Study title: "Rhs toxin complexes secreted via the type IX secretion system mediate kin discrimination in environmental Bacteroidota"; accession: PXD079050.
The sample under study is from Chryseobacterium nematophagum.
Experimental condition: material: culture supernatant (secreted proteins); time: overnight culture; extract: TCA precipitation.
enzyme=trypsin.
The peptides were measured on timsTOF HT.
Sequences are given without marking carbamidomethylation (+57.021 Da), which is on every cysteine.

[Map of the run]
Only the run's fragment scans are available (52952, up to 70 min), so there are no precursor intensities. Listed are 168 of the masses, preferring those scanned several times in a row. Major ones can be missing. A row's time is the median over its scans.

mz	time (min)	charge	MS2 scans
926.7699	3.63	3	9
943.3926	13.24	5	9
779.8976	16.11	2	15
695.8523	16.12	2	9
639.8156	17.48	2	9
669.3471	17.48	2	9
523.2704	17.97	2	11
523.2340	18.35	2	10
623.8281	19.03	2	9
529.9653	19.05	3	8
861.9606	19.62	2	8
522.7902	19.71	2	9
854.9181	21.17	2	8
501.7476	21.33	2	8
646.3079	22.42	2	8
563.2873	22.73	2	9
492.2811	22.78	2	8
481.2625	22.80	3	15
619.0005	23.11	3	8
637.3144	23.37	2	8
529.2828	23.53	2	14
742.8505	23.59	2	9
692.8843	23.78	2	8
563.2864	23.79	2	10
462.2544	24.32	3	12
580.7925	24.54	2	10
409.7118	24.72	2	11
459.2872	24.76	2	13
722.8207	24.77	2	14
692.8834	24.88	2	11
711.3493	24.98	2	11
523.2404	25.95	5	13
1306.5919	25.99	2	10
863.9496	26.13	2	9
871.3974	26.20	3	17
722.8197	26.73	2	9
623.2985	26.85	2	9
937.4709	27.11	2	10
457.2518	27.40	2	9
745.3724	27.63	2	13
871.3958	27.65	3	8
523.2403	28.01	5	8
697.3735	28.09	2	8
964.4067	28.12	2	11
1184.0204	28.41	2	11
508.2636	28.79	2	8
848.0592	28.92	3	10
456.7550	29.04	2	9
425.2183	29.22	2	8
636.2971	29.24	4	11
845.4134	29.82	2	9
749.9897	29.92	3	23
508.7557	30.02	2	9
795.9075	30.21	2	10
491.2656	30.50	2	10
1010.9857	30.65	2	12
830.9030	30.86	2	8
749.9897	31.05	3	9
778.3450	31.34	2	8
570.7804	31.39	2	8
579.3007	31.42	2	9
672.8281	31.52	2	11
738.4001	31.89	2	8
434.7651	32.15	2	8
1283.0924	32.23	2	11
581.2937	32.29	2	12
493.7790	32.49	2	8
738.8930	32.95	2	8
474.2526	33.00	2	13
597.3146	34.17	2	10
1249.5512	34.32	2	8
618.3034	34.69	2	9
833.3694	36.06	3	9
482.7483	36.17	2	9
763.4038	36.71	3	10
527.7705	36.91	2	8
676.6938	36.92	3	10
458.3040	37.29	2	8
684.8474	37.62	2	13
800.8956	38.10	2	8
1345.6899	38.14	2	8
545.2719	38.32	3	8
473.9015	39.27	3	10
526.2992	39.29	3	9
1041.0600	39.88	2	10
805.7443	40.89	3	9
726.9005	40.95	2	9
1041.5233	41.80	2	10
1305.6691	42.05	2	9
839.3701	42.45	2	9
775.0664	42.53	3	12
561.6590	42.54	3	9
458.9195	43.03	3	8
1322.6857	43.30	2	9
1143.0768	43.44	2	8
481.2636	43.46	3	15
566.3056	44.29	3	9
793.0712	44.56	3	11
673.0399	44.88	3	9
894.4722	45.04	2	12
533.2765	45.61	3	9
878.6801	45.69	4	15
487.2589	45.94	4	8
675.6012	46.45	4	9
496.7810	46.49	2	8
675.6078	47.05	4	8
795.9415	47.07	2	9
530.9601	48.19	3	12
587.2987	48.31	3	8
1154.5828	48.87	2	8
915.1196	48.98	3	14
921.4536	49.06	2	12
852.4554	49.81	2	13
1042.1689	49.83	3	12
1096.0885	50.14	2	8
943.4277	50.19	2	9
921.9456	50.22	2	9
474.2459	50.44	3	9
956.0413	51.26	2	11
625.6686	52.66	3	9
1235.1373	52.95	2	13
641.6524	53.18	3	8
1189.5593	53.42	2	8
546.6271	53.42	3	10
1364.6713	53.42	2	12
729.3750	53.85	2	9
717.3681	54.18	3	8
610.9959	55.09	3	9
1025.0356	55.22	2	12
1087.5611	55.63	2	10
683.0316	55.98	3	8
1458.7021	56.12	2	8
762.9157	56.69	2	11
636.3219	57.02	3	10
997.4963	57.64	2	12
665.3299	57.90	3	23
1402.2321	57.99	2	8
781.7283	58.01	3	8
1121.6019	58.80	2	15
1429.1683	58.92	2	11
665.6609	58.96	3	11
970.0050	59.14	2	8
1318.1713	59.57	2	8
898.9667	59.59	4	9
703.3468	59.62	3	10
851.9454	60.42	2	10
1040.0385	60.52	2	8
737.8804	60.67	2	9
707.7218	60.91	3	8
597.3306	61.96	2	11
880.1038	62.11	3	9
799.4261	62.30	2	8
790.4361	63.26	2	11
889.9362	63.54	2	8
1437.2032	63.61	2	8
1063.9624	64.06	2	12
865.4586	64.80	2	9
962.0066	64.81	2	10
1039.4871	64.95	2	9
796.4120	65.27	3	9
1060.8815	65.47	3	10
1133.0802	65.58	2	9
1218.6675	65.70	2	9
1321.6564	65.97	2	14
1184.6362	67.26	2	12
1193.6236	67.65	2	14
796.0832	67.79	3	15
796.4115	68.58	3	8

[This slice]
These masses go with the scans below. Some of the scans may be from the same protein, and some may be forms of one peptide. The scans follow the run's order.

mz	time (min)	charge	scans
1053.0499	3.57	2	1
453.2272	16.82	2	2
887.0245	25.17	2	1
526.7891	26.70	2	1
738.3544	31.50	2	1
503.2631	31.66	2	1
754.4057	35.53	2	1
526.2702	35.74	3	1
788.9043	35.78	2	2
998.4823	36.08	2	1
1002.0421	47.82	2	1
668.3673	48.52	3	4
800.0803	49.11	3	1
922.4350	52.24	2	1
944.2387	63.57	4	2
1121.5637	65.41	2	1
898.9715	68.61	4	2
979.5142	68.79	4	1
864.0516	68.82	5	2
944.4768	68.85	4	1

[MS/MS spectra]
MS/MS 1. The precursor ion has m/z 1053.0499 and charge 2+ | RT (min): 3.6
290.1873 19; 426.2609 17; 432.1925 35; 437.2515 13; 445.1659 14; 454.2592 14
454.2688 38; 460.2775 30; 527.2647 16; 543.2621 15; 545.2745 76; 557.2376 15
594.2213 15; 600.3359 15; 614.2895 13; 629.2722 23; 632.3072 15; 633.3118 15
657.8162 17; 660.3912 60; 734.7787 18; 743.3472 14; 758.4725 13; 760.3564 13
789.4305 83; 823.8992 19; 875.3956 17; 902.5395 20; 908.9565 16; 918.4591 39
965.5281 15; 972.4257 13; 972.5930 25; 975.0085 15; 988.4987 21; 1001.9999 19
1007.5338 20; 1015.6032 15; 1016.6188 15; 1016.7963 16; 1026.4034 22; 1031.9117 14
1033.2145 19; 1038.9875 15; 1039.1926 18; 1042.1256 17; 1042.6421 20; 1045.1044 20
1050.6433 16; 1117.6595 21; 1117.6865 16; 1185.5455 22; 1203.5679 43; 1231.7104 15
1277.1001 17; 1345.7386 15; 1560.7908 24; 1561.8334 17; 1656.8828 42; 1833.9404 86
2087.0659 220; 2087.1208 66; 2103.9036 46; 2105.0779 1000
Peak annotations:
  460.2775 y4
  660.3912 y6
  789.4305 y7
  1015.6032 y9
  1345.7386 y12
  1560.7908 y14
  1833.9404 y16
  432.1925 b4
  545.2745 b5
  632.3072 b6
  760.3564 b7
  875.3956 b8
  1203.5679 b11
  1656.8828 y15-NH3
  908.9565 y16-NH3++
  527.2647 b5-H2O
  614.2895 b6-H2O
  743.3472 b7-NH3
  972.4257 b9-NH3
  1185.5455 b11-H2O
  2105.0779 p
  445.1659 internal-SQDN
Putative peptide: ASICISQDNTLIESLEIAK
Match confidence: 99%
Source protein: Bifunctional aconitate hydratase 2/2-methylisocitrate dehydratase (D1632_00965, A0A3M7LES2)

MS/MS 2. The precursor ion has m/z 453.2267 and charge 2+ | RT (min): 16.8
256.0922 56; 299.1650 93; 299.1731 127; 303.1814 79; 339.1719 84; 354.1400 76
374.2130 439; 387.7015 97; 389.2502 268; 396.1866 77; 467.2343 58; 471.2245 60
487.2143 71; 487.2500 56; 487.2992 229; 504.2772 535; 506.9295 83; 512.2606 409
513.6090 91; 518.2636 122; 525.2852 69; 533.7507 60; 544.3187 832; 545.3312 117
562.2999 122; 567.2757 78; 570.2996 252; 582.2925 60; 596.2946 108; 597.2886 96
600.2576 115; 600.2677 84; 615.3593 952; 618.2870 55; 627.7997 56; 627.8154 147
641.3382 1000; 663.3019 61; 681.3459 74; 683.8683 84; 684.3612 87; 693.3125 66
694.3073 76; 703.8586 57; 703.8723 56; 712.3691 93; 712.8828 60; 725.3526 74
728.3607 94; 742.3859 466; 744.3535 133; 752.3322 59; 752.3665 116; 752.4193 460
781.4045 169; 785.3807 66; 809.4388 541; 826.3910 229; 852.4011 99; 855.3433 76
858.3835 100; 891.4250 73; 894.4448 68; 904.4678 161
Peak annotations:
  389.2502 y3
  504.2772 y4
  641.3382 y5
  742.3859 y6
  487.2500 y4-NH3
  725.3526 y6-NH3
  354.1400 internal-THD
Putative peptide: YTHDTIR
Match confidence: 98%
Source protein: Bifunctional aconitate hydratase 2/2-methylisocitrate dehydratase (D1632_00965, A0A3M7LES2)

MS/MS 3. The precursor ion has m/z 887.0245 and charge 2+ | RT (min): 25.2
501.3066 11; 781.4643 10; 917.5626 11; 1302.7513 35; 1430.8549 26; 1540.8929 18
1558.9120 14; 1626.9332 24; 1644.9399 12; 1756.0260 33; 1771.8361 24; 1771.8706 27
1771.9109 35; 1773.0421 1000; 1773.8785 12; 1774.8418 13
Peak annotations:
  501.3066 y4
  1302.7513 y12
  1430.8549 y13
  1558.9120 y14
  917.5626 b8
  1626.9332 b15
  1540.8929 y14-H2O
  1773.0421 p
Putative peptide: TIQKPIHVALGNPEKK
Match confidence: 90%
Source protein: DUF6759 domain-containing protein (D1632_17920, A0A3M7L626)

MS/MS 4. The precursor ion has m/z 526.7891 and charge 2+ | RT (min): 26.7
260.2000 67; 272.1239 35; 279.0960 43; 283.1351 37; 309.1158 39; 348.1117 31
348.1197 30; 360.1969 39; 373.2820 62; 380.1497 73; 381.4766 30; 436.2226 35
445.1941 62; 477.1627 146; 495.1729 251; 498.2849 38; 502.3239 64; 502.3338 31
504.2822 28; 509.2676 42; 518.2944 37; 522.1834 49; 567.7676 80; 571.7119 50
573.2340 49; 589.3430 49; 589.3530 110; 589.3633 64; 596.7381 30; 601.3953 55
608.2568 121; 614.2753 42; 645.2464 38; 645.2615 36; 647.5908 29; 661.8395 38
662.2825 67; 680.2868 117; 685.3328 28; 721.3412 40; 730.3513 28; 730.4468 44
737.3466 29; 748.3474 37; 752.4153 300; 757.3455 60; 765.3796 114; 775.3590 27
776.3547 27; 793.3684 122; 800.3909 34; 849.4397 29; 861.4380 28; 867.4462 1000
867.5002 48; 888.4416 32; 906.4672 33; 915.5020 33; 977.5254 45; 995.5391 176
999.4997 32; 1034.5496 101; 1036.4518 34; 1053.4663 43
Peak annotations:
  260.2000 y2
  373.2820 y3
  502.3239 y4
  589.3530 y5
  752.4153 y6
  867.4462 y7
  995.5391 y8
  680.2868 b6
  793.3684 b7
  906.4672 b8
  849.4397 y7-H2O
  977.5254 y8-H2O
  283.1351 b3-H2O
  662.2825 b6-H2O
  775.3590 b7-H2O
  776.3547 b7-NH3
  888.4416 b8-H2O
  765.3796 a7
  279.0960 internal-DY
  495.1729 internal-DYSE
Putative peptide: GKDYSEILK
Match confidence: 99%
Source protein: DUF6759 domain-containing protein (D1632_17920, A0A3M7L626)

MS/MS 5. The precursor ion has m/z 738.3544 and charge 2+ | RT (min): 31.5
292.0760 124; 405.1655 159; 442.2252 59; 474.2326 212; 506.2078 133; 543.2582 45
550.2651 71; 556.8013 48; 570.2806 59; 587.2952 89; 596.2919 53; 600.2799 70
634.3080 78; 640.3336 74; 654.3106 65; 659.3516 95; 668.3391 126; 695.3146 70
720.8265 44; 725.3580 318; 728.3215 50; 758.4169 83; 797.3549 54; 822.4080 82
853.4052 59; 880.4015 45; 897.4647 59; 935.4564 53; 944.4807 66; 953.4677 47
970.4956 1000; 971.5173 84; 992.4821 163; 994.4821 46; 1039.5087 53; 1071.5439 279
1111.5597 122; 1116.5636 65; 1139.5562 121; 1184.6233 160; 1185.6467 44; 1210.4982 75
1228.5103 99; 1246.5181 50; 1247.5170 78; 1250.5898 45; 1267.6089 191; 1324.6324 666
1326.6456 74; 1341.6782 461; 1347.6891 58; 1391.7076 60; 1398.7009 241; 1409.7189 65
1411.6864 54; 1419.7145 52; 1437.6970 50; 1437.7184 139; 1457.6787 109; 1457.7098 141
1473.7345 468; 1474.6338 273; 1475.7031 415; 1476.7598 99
Peak annotations:
  970.4956 y8
  1071.5439 y9
  1184.6233 y10
  292.0760 b2
  405.1655 b3
  506.2078 b4
  953.4677 y8-NH3
  1475.7031 p
Putative peptide: CMITPQAQEEIR
Match confidence: 90%
Source protein: Bifunctional aconitate hydratase 2/2-methylisocitrate dehydratase (D1632_00965, A0A3M7LES2)

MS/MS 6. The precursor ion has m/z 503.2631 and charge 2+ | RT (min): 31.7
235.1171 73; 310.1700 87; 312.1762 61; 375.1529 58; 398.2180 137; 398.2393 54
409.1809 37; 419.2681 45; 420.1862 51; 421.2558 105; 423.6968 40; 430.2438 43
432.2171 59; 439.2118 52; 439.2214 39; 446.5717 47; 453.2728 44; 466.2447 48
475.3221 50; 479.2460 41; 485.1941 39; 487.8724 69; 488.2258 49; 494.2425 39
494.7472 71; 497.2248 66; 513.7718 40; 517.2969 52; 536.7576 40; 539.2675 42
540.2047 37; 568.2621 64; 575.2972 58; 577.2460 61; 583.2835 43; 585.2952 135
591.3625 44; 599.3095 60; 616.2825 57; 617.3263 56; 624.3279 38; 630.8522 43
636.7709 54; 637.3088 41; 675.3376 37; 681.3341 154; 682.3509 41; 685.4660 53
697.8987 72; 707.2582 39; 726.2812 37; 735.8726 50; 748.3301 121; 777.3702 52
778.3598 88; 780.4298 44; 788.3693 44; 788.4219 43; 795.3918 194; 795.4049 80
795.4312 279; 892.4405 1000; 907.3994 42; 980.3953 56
Peak annotations:
  310.1700 y2
  439.2214 y3
  568.2621 y4
  681.3341 y5
  795.3918 y6
  892.4405 y7
  777.3702 y6-H2O
  778.3598 y6-NH3
  494.7472 p-NH3++
Putative peptide: IPNIEEYK
Match confidence: 90%
Source protein: Bifunctional aconitate hydratase 2/2-methylisocitrate dehydratase (D1632_00965, A0A3M7LES2)

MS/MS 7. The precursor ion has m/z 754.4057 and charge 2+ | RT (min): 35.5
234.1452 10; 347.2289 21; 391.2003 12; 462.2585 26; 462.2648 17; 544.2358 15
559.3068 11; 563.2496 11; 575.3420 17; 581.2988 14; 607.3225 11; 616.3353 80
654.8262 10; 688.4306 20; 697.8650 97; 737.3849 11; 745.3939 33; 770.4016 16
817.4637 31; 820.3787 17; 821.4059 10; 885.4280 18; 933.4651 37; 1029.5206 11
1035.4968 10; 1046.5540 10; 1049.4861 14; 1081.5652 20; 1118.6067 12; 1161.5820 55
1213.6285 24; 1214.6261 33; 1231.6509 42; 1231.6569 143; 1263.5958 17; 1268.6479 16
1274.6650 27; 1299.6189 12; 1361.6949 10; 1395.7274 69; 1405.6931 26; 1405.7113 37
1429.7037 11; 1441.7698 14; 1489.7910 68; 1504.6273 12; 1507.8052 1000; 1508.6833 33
Peak annotations:
  234.1452 y2
  347.2289 y3
  462.2585 y4
  575.3420 y5
  688.4306 y6
  817.4637 y7
  559.3068 y10++
  1231.6509 y11
  616.3353 y11++
  697.8650 y12++
  391.2003 b3
  563.2496 b5
  820.3787 b7
  933.4651 b8
  1046.5540 b9
  1161.5820 b10
  581.2988 b10++
  1274.6650 b11
  1361.6949 b12
  1213.6285 y11-H2O
  1214.6261 y11-NH3
  607.3225 y11-H2O++
  1029.5206 b9-NH3
  745.3939 p-H2O++
  1507.8052 p
Putative peptide: LYNGDKELIDLSK
Match confidence: 99%
Source protein: Bifunctional aconitate hydratase 2/2-methylisocitrate dehydratase (D1632_00965, A0A3M7LES2)

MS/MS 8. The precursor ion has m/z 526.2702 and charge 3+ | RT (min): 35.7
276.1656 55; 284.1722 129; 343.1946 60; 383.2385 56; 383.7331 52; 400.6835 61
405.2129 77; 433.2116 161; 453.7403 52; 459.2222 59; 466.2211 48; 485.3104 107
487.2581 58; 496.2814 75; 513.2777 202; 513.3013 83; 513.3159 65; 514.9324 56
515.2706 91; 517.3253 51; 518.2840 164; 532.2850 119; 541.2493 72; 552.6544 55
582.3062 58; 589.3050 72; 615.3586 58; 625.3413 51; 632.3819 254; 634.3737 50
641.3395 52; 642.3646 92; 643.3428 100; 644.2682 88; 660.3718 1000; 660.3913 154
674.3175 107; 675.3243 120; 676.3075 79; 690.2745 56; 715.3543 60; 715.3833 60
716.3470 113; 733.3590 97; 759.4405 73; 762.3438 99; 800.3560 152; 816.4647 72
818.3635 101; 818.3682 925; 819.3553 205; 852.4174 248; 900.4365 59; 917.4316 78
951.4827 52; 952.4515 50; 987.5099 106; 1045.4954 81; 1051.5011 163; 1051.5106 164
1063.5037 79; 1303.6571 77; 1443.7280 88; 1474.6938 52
Peak annotations:
  284.1722 y2
  383.2385 y3
  674.3175 y5
  818.3635 y7
  917.4316 y8
  459.2222 y8++
  675.3243 y12++
  343.1946 b3
  513.3013 b5
  660.3718 b6
  759.4405 b7
  816.4647 b8
  1063.5037 b10
  800.3560 y7-H2O
  400.6835 y7-H2O++
  716.3470 y13-NH3++
  496.2814 b5-NH3
  642.3646 b6-H2O
  643.3428 b6-NH3
  1045.4954 b10-H2O
  485.3104 a5
  433.2116 internal-DLGF
Putative peptide: KVDLGFVGSCMVHK
Match confidence: 99%
Source protein: Bifunctional aconitate hydratase 2/2-methylisocitrate dehydratase (D1632_00965, A0A3M7LES2)

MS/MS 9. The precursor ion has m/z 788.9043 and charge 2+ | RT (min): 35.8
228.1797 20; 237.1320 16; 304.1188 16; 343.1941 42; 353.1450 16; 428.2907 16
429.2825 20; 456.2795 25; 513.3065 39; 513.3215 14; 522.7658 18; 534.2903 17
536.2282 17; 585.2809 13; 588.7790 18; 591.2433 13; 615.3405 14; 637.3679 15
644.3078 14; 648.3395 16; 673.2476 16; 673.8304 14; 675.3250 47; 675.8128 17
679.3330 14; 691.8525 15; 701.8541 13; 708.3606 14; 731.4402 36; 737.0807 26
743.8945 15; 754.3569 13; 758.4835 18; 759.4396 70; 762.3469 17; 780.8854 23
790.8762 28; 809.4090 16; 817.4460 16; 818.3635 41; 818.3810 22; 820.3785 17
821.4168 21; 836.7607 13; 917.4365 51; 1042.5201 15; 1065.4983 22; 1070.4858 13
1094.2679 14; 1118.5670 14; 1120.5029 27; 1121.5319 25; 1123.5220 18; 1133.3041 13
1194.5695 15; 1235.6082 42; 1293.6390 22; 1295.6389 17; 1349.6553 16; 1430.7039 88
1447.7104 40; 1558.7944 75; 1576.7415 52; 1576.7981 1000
Same neutral mass as scan 8, in a different charge state and at about the same time. The peaks in common include that scan's b3, b5, b7, y7, y8 and y12++.
Peak annotations:
  818.3635 y7
  917.4365 y8
  1121.5319 y10
  1349.6553 y12
  675.3250 y12++
  343.1941 b3
  456.2795 b4
  513.3065 b5
  759.4396 b7
  1194.5695 b11
  1293.6390 b12
  1430.7039 b13
  588.7790 b11-H2O++
  428.2907 a4
  1576.7981 p
Putative peptide: KVDLGFVGSCMVHK
Match confidence: 99%
Source protein: Bifunctional aconitate hydratase 2/2-methylisocitrate dehydratase (D1632_00965, A0A3M7LES2)

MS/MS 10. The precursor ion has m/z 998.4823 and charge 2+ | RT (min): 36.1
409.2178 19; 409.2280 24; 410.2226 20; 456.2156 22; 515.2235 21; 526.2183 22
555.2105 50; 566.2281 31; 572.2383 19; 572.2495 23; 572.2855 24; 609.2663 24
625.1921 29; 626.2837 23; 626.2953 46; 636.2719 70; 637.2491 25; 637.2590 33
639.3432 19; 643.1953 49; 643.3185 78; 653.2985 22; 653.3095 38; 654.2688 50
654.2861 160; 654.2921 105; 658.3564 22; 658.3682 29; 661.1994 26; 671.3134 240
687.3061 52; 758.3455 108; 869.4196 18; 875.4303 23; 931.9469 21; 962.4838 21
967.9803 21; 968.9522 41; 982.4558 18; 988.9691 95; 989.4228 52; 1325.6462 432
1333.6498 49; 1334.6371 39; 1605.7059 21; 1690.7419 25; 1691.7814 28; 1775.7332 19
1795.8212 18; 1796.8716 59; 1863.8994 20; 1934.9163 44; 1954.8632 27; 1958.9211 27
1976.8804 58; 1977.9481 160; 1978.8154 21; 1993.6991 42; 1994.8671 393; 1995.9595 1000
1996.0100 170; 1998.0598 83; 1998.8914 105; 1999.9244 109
Peak annotations:
  409.2178 y3
  572.2855 y4
  687.3061 y5
  758.3455 y6
  1325.6462 y11
  1796.8716 y16
  515.2235 b5
  572.2383 b6
  671.3134 b7
  869.4196 b9
  982.4558 y8-NH3
  1691.7814 y15-H2O
  555.2105 b6-NH3
  653.2985 b7-H2O
  654.2861 b7-NH3
  643.3185 a7
  1995.9595 p
  639.3432 internal-PTQQIA
Putative peptide: AQSNNGVPTQQIADYYAR
Match confidence: 99%
Source protein: 12-oxophytodienoate reductase (D1632_08470, A0A3M7LA77)

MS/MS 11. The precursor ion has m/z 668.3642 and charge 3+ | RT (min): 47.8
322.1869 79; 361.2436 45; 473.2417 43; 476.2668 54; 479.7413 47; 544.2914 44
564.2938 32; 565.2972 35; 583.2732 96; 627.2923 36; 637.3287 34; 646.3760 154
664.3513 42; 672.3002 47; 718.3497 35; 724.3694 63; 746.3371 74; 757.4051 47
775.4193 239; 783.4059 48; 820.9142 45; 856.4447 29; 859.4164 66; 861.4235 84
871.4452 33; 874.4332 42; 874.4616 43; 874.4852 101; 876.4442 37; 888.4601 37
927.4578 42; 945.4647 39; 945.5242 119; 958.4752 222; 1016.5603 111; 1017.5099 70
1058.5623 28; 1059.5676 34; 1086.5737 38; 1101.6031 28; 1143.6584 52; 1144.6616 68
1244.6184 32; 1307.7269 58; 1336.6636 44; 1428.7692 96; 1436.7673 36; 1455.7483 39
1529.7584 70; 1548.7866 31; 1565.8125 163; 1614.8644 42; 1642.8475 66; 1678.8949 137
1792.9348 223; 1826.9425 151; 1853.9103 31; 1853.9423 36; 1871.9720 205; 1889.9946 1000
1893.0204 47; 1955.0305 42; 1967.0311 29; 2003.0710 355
Relative to scan 6, this peptide measures about 997.56 Da heavier. Shifted by that mass: scan 6's y2 to 1307.7269 (y12 here), y3 to 1436.7673 (y13 here), y4 to 1565.8125 (y14 here), y5 to 1678.8949 (y15 here), y6 to 1792.9348 (y16 here).
Peak annotations:
  361.2436 y3
  476.2668 y4
  646.3760 y6
  775.4193 y7
  874.4852 y8
  945.5242 y9
  1016.5603 y10
  1144.6616 y11
  1307.7269 y12
  1436.7673 y13
  1565.8125 y14
  783.4059 y14++
  1678.8949 y15
  1792.9348 y16
  1889.9946 y17
  859.4164 b7
  1058.5623 b9
  565.2972 b10++
  1642.8475 b15
  757.4051 y7-H2O
  1548.7866 y14-NH3
  888.4601 y16-NH3++
  1871.9720 y17-H2O
  2003.0710 p
  583.2732 internal-PNIEE
  746.3371 internal-PNIEEY
  1059.5676 b9 M+1
Putative peptide: IPNIEEYKAAVEGIDLTK
Match confidence: 99%
Source protein: Bifunctional aconitate hydratase 2/2-methylisocitrate dehydratase (D1632_00965, A0A3M7LES2)

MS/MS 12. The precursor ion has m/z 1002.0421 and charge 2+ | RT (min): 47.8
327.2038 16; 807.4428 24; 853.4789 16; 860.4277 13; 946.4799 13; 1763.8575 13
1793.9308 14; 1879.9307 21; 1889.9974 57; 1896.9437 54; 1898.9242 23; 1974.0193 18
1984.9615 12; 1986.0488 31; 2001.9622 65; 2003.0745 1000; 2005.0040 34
Peak annotations:
  1889.9974 y17
  2003.0745 p
Putative peptide: IPNIEEYKAAVEGIDLTK
Match confidence: 60%
Runners-up: anything else (40%)
Source protein: Bifunctional aconitate hydratase 2/2-methylisocitrate dehydratase (D1632_00965, A0A3M7LES2), if the peptide is right

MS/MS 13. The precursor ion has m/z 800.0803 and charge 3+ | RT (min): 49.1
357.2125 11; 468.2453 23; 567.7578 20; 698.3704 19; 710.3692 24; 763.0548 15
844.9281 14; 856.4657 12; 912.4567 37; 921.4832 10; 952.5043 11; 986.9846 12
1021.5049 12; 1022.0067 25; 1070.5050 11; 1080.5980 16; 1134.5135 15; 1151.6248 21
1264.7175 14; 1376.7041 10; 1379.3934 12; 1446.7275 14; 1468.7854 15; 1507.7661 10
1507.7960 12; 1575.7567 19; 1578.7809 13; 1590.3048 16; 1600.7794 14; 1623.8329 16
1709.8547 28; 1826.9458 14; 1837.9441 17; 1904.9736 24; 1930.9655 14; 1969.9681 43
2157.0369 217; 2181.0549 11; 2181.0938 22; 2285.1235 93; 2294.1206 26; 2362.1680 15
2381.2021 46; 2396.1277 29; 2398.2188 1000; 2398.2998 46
Peak annotations:
  468.2453 y4
  710.3692 y6
  952.5043 y8
  1080.5980 y9
  1151.6248 y10
  1264.7175 y11
  1507.7960 y13
  1709.8547 y15
  912.4567 y16++
  1021.5049 y18++
  2157.0369 y19
  2285.1235 y20
  357.2125 b3
  1134.5135 b10
  567.7578 b10++
  1446.7275 b13
  1575.7567 b14
  844.9281 b15++
  1930.9655 b17
  2181.0549 b19
  1376.7041 y12-NH3
  1070.5050 y19-NH3++
  2398.2188 p
  1022.0067 y18++ M+1
Putative peptide: LKDAFNSDNEIAKEIIESYAK
Match confidence: 99%
Source protein: Bifunctional aconitate hydratase 2/2-methylisocitrate dehydratase (D1632_00965, A0A3M7LES2)

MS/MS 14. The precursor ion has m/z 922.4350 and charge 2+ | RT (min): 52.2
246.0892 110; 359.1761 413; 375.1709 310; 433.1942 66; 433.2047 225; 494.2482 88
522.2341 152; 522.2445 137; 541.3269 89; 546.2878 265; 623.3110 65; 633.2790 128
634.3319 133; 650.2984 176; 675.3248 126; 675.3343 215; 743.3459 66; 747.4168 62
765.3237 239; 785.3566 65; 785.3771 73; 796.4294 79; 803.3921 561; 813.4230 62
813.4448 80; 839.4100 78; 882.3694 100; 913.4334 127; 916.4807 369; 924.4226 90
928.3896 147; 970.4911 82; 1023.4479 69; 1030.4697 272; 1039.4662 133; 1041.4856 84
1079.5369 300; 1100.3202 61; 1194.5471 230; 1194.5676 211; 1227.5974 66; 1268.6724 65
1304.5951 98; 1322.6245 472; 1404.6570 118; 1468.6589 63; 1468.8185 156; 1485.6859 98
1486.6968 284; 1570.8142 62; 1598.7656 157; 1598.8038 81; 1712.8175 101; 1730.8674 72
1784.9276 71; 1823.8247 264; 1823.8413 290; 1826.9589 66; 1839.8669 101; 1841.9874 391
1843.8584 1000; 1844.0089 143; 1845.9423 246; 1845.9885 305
Peak annotations:
  433.2047 y3
  546.2878 y4
  675.3343 y5
  803.3921 y6
  916.4807 y7
  1079.5369 y8
  1194.5676 y9
  1322.6245 y10
  1485.6859 y11
  743.3459 y11++
  1598.7656 y12
  1712.8175 y13
  246.0892 b2
  359.1761 b3
  522.2341 b4
  650.2984 b5
  765.3237 b6
  928.3896 b7
  785.3771 y6-H2O
  1468.6589 y11-NH3
  633.2790 b5-NH3
  913.4334 p-H2O++
  1843.8584 p
Putative peptide: MNIYQDYIQEIEER
Match confidence: 99%
Source protein: Bifunctional aconitate hydratase 2/2-methylisocitrate dehydratase (D1632_00965, A0A3M7LES2)

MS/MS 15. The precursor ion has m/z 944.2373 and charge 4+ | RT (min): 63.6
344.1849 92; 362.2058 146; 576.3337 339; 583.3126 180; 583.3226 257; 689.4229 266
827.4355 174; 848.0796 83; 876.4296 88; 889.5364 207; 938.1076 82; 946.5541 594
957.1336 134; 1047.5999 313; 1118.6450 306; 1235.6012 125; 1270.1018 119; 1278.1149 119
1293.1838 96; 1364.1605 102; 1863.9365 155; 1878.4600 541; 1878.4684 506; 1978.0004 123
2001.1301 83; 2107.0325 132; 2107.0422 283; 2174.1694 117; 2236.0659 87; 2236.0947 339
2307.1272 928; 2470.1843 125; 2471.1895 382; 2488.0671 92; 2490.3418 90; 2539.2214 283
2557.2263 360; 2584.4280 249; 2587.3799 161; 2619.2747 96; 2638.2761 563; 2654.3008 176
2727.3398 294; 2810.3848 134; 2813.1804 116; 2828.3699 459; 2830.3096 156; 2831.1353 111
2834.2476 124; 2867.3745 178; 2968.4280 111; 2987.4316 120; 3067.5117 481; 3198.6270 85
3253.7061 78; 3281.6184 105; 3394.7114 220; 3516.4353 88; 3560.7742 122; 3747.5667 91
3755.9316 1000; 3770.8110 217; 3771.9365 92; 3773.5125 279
Peak annotations:
  362.2058 y3
  576.3337 y5
  689.4229 y6
  889.5364 y8
  946.5541 y9
  1047.5999 y10
  1118.6450 y11
  876.4296 b16++
  1978.0004 b18
  2107.0422 b19
  2236.0947 b20
  2307.1272 b21
  2470.1843 b22
  1235.6012 b22++
  2557.2263 b23
  2727.3398 b25
  1364.1605 b25++
  2828.3699 b26
  3198.6270 b30
  2539.2214 b23-H2O
  1270.1018 b23-H2O++
  2638.2761 b24-H2O
  2810.3848 b26-H2O
  2867.3745 b27-H2O
  2968.4280 b28-H2O
  3067.5117 b29-H2O
  3281.6184 b31-H2O
  3394.7114 b32-H2O
Putative peptide: KVDENGNPIRNENGDVILEEAYSVATGTVLTINTK
Match confidence: 90%
Source protein: Bifunctional aconitate hydratase 2/2-methylisocitrate dehydratase (D1632_00965, A0A3M7LES2)

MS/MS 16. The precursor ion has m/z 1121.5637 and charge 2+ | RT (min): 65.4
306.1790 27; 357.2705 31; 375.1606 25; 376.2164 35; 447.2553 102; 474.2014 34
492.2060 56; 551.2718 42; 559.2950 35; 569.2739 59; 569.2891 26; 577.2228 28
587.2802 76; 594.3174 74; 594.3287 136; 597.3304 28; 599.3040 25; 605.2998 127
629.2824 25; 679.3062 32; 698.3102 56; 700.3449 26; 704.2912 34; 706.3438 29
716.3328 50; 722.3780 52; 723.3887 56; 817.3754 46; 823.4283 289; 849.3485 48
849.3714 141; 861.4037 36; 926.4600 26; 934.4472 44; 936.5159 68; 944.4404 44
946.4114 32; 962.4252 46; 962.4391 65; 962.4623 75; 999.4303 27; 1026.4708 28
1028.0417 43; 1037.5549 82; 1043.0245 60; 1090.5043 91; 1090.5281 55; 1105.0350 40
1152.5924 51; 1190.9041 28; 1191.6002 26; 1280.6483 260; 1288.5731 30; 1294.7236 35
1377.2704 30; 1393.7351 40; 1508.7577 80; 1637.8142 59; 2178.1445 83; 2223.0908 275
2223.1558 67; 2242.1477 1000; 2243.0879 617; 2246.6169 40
Peak annotations:
  376.2164 y4
  447.2553 y5
  594.3287 y6
  722.3780 y7
  823.4283 y8
  936.5159 y9
  1037.5549 y10
  1152.5924 y11
  1280.6483 y12
  1393.7351 y13
  1508.7577 y14
  1637.8142 y15
  926.4600 y17++
  492.2060 b5
  605.2998 b6
  849.3714 b8
  962.4391 b9
  1090.5043 b10
  474.2014 b5-H2O
  587.2802 b6-H2O
  716.3328 b7-H2O
  944.4404 b9-H2O
  1288.5731 b12-H2O
  934.4472 a9
Putative peptide: ASTMTLEDIQDTITQFAASAK
Match confidence: 90%
Source protein: 12-oxophytodienoate reductase (D1632_08470, A0A3M7LA77)
Further peaks fit a co-eluting peptide: ADLEM[Oxidation]QIESLTEELAYLKK/2 at m/z 1120.58, with b6 704.2912, b7 817.3754, b8 946.4114, y11 1294.7236

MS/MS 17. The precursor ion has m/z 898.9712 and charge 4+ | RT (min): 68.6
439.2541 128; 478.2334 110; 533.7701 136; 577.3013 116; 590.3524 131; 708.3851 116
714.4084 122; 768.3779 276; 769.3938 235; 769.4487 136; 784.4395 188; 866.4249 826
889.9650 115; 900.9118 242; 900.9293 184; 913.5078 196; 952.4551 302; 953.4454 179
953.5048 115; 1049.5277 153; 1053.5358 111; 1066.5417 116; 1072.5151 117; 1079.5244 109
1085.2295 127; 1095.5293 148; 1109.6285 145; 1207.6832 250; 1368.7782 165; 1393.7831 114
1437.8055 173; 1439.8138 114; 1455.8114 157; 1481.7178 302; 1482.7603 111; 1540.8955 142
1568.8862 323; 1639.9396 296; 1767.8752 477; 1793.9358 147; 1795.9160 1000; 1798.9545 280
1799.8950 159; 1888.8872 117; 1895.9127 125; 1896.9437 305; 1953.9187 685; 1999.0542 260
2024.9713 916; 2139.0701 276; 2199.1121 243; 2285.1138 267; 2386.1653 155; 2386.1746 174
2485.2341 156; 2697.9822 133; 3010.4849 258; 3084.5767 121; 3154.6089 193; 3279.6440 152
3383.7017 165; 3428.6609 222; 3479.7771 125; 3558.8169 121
Peak annotations:
  866.4249 y8
  953.4454 y9
  1066.5417 y10
  533.7701 y10++
  1767.8752 y17
  1953.9187 y19
  2024.9713 y20
  2285.1138 y22
  2386.1653 y23
  2485.2341 y24
  3154.6089 y30
  1085.2295 y31+++
  3479.7771 y33
  439.2541 b4
  768.3779 b7
  1207.6832 b11
  1455.8114 b13
  1568.8862 b14
  1639.9396 b15
  913.5078 b17++
  1049.5277 y10-NH3
  1437.8055 b13-H2O
  1540.8955 a14
Putative peptide: LPEVAEEIKVVTFIAGEGDISTDLLSPGNQAHSR
Match confidence: 90%
Source protein: Bifunctional aconitate hydratase 2/2-methylisocitrate dehydratase (D1632_00965, A0A3M7LES2)

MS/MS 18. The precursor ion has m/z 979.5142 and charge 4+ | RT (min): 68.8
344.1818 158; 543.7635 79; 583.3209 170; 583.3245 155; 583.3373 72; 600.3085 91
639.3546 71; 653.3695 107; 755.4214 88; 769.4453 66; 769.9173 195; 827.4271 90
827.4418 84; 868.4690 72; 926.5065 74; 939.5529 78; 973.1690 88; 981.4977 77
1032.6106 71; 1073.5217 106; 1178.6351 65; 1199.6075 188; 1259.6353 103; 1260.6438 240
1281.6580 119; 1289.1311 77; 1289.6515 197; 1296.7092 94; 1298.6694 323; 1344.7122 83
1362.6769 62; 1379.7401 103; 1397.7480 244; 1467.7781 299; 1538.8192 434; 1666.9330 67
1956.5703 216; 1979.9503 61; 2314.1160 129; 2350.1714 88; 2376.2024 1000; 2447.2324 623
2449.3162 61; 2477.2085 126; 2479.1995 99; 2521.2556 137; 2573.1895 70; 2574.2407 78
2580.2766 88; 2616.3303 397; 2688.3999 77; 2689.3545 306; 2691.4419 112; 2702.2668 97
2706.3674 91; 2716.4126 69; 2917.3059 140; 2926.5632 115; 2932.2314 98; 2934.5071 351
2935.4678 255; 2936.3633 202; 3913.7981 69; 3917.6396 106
Peak annotations:
  2376.2024 y20
  2447.2324 y21
  1259.6353 y22++
  2716.4126 y24
  543.7635 b10++
  1199.6075 b11
  600.3085 b11++
  1298.6694 b12
  1397.7480 b13
  2926.5632 b27
  1281.6580 b12-NH3
  1379.7401 b13-H2O
Putative peptide: QN[Deamidated]GKVEFNAPLVVAAPTYNIIDELKAEGDWELLEK
Match confidence: 45%
Runners-up: QNGKVEFN[Deamidated]APLVVAAPTYNIIDELKAEGDWELLEK (10%); anything else (45%)
The peaks do not settle the modification site.
Source protein: Bifunctional aconitate hydratase 2/2-methylisocitrate dehydratase (D1632_00965, A0A3M7LES2), if the peptide is right

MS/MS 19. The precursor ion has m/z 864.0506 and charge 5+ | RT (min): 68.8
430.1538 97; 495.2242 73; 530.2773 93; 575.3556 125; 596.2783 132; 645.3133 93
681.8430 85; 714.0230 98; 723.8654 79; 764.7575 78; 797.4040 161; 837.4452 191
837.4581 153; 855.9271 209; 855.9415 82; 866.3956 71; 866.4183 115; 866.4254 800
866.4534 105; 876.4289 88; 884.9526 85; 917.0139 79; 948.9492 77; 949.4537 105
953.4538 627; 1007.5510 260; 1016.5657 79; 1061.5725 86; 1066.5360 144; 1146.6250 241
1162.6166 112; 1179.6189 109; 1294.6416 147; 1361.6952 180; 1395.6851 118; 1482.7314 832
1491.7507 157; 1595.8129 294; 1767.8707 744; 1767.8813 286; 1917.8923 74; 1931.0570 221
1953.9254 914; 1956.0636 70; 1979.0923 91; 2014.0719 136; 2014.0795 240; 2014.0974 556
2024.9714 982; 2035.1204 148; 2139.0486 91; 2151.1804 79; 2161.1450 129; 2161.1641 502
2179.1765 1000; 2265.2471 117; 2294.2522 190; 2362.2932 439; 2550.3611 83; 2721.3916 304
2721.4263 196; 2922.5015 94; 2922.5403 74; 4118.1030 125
Compared with scan 17, this peptide measures about 723.36 Da heavier. The peaks in common include that scan's y8, y9, y10, y17, y19 and y20. Shifted by that mass: that scan's b4 to 1162.6166 (b10 here), b7 to 1491.7507 (b13 here), b11 to 1931.0570 (b17 here), b13 to 2179.1765 (b19 here).
Peak annotations:
  866.4254 y8
  953.4538 y9
  1066.5360 y10
  1179.6189 y11
  1294.6416 y12
  1395.6851 y13
  1482.7314 y14
  1595.8129 y15
  855.9271 y16++
  1767.8707 y17
  948.9492 y18++
  1953.9254 y19
  2024.9714 y20
  495.2242 b4
  596.2783 b5
  837.4452 b7
  1162.6166 b10
  681.8430 b12++
  1491.7507 b13
  1931.0570 b17
  1016.5657 b18++
  2179.1765 b19
  1146.6250 b20++
  764.7575 b20+++
  2721.3916 b25
  2014.0974 b18-H2O
  1007.5510 b18-H2O++
  2161.1641 b19-H2O
  2151.1804 a19
  949.4537 y18++ M+1
Putative peptide: AEFFTKLPEVAEEIKVVTFIAGEGDISTDLLSPGNQAHSR
Match confidence: 99%
Source protein: Bifunctional aconitate hydratase 2/2-methylisocitrate dehydratase (D1632_00965, A0A3M7LES2)

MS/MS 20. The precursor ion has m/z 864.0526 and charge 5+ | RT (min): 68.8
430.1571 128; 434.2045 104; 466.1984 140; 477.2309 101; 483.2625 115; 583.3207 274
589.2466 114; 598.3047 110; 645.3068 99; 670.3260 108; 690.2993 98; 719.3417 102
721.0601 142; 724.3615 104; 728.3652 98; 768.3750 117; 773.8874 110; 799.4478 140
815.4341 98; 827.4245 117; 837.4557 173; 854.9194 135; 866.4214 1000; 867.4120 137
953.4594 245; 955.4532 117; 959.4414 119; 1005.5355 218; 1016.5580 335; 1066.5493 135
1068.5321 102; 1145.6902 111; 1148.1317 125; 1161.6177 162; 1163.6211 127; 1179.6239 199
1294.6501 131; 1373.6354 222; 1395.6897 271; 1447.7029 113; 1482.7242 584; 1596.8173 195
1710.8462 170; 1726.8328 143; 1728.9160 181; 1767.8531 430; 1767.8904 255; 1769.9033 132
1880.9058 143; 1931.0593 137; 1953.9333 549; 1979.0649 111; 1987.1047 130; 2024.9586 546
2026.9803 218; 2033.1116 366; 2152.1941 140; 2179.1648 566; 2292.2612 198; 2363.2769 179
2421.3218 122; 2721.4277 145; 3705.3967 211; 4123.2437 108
The same precursor as scan 19 and at about the same time. Shared peaks include scan 19's y10, y11, y12, y13, y14, y17, y19 and y20.
Peak annotations:
  598.3047 y5
  866.4214 y8
  953.4594 y9
  477.2309 y9++
  1066.5493 y10
  1179.6239 y11
  1294.6501 y12
  1395.6897 y13
  1482.7242 y14
  1710.8462 y16
  1767.8531 y17
  1953.9333 y19
  2024.9586 y20
  724.3615 b6
  837.4557 b7
  1931.0593 b17
  1016.5580 b18++
  2179.1648 b19
  2292.2612 b20
  2363.2769 b21
  2721.4277 b25
  1161.6177 y11-H2O
Putative peptide: AEFFTKLPEVAEEIKVVTFIAGEGDISTDLLSPGNQAHSR
Match confidence: 90%
Source protein: Bifunctional aconitate hydratase 2/2-methylisocitrate dehydratase (D1632_00965, A0A3M7LES2)

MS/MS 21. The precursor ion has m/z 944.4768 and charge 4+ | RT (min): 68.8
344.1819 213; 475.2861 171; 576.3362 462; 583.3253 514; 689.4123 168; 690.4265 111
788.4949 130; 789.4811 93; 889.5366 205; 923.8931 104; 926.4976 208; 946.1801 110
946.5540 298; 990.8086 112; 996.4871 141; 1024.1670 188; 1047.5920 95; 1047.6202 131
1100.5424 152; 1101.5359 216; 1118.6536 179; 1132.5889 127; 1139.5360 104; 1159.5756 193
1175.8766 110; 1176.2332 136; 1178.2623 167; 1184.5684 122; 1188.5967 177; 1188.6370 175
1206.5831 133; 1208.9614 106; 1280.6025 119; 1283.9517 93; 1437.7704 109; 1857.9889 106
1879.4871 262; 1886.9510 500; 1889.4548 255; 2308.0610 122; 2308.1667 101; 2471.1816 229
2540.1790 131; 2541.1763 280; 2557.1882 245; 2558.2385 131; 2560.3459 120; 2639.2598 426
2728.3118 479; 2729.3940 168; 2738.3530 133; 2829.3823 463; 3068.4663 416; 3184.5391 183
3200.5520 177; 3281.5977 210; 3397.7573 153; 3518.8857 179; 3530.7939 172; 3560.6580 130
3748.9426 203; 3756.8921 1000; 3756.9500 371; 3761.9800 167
Peak annotations: none made
Putative peptide: none found

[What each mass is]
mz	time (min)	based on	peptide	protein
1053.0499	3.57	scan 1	ASICISQDNTLIESLEIAK	Bifunctional aconitate hydratase 2/2-methylisocitrate dehydratase (A0A3M7LES2)
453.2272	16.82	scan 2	YTHDTIR	Bifunctional aconitate hydratase 2/2-methylisocitrate dehydratase (A0A3M7LES2)
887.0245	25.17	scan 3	TIQKPIHVALGNPEKK	DUF6759 domain-containing protein (A0A3M7L626)
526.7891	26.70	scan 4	GKDYSEILK	DUF6759 domain-containing protein (A0A3M7L626)
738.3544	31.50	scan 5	CMITPQAQEEIR	Bifunctional aconitate hydratase 2/2-methylisocitrate dehydratase (A0A3M7LES2)
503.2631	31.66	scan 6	IPNIEEYK	Bifunctional aconitate hydratase 2/2-methylisocitrate dehydratase (A0A3M7LES2)
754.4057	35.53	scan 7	LYNGDKELIDLSK	Bifunctional aconitate hydratase 2/2-methylisocitrate dehydratase (A0A3M7LES2)
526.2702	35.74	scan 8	KVDLGFVGSCMVHK	Bifunctional aconitate hydratase 2/2-methylisocitrate dehydratase (A0A3M7LES2)
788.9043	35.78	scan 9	KVDLGFVGSCMVHK	Bifunctional aconitate hydratase 2/2-methylisocitrate dehydratase (A0A3M7LES2)
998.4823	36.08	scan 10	AQSNNGVPTQQIADYYAR	12-oxophytodienoate reductase (A0A3M7LA77)
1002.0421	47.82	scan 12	IPNIEEYKAAVEGIDLTK (uncertain)	Bifunctional aconitate hydratase 2/2-methylisocitrate dehydratase (A0A3M7LES2), if the peptide is right
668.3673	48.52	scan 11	IPNIEEYKAAVEGIDLTK	Bifunctional aconitate hydratase 2/2-methylisocitrate dehydratase (A0A3M7LES2)
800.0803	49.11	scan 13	LKDAFNSDNEIAKEIIESYAK	Bifunctional aconitate hydratase 2/2-methylisocitrate dehydratase (A0A3M7LES2)
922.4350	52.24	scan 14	MNIYQDYIQEIEER	Bifunctional aconitate hydratase 2/2-methylisocitrate dehydratase (A0A3M7LES2)
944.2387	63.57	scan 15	KVDENGNPIRNENGDVILEEAYSVATGTVLTINTK	Bifunctional aconitate hydratase 2/2-methylisocitrate dehydratase (A0A3M7LES2)
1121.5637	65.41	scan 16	ASTMTLEDIQDTITQFAASAK	12-oxophytodienoate reductase (A0A3M7LA77)
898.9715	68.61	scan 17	LPEVAEEIKVVTFIAGEGDISTDLLSPGNQAHSR	Bifunctional aconitate hydratase 2/2-methylisocitrate dehydratase (A0A3M7LES2)
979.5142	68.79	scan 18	QN[Deamidated]GKVEFNAPLVVAAPTYNIIDELKAEGDWELLEK (only a guess)	Bifunctional aconitate hydratase 2/2-methylisocitrate dehydratase (A0A3M7LES2), if the peptide is right
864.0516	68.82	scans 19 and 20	AEFFTKLPEVAEEIKVVTFIAGEGDISTDLLSPGNQAHSR	Bifunctional aconitate hydratase 2/2-methylisocitrate dehydratase (A0A3M7LES2)
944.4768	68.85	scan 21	unknown	-

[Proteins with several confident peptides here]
- Scans 1, 2, 5, 6, 7, 8, 9, 11, 13, 14, 15, 17, 19 and 20: 12 peptides of Bifunctional aconitate hydratase 2/2-methylisocitrate dehydratase (D1632_00965, A0A3M7LES2). These scans cover residues 1-14, 138-198, 207-218, 302-336, 340-352, 635-653, 731-737, 747-760 and 896-913 of its 925 residues. Scans 12 and 18 may belong here too.
- Scans 3 and 4: 2 peptides of DUF6759 domain-containing protein (D1632_17920, A0A3M7L626). These scans cover residues 22-30 and 244-259 of its 259 residues.
- Scans 10 and 16: 2 peptides of 12-oxophytodienoate reductase (D1632_08470, A0A3M7LA77). These scans cover residues 29-46 and 123-143 of its 354 residues.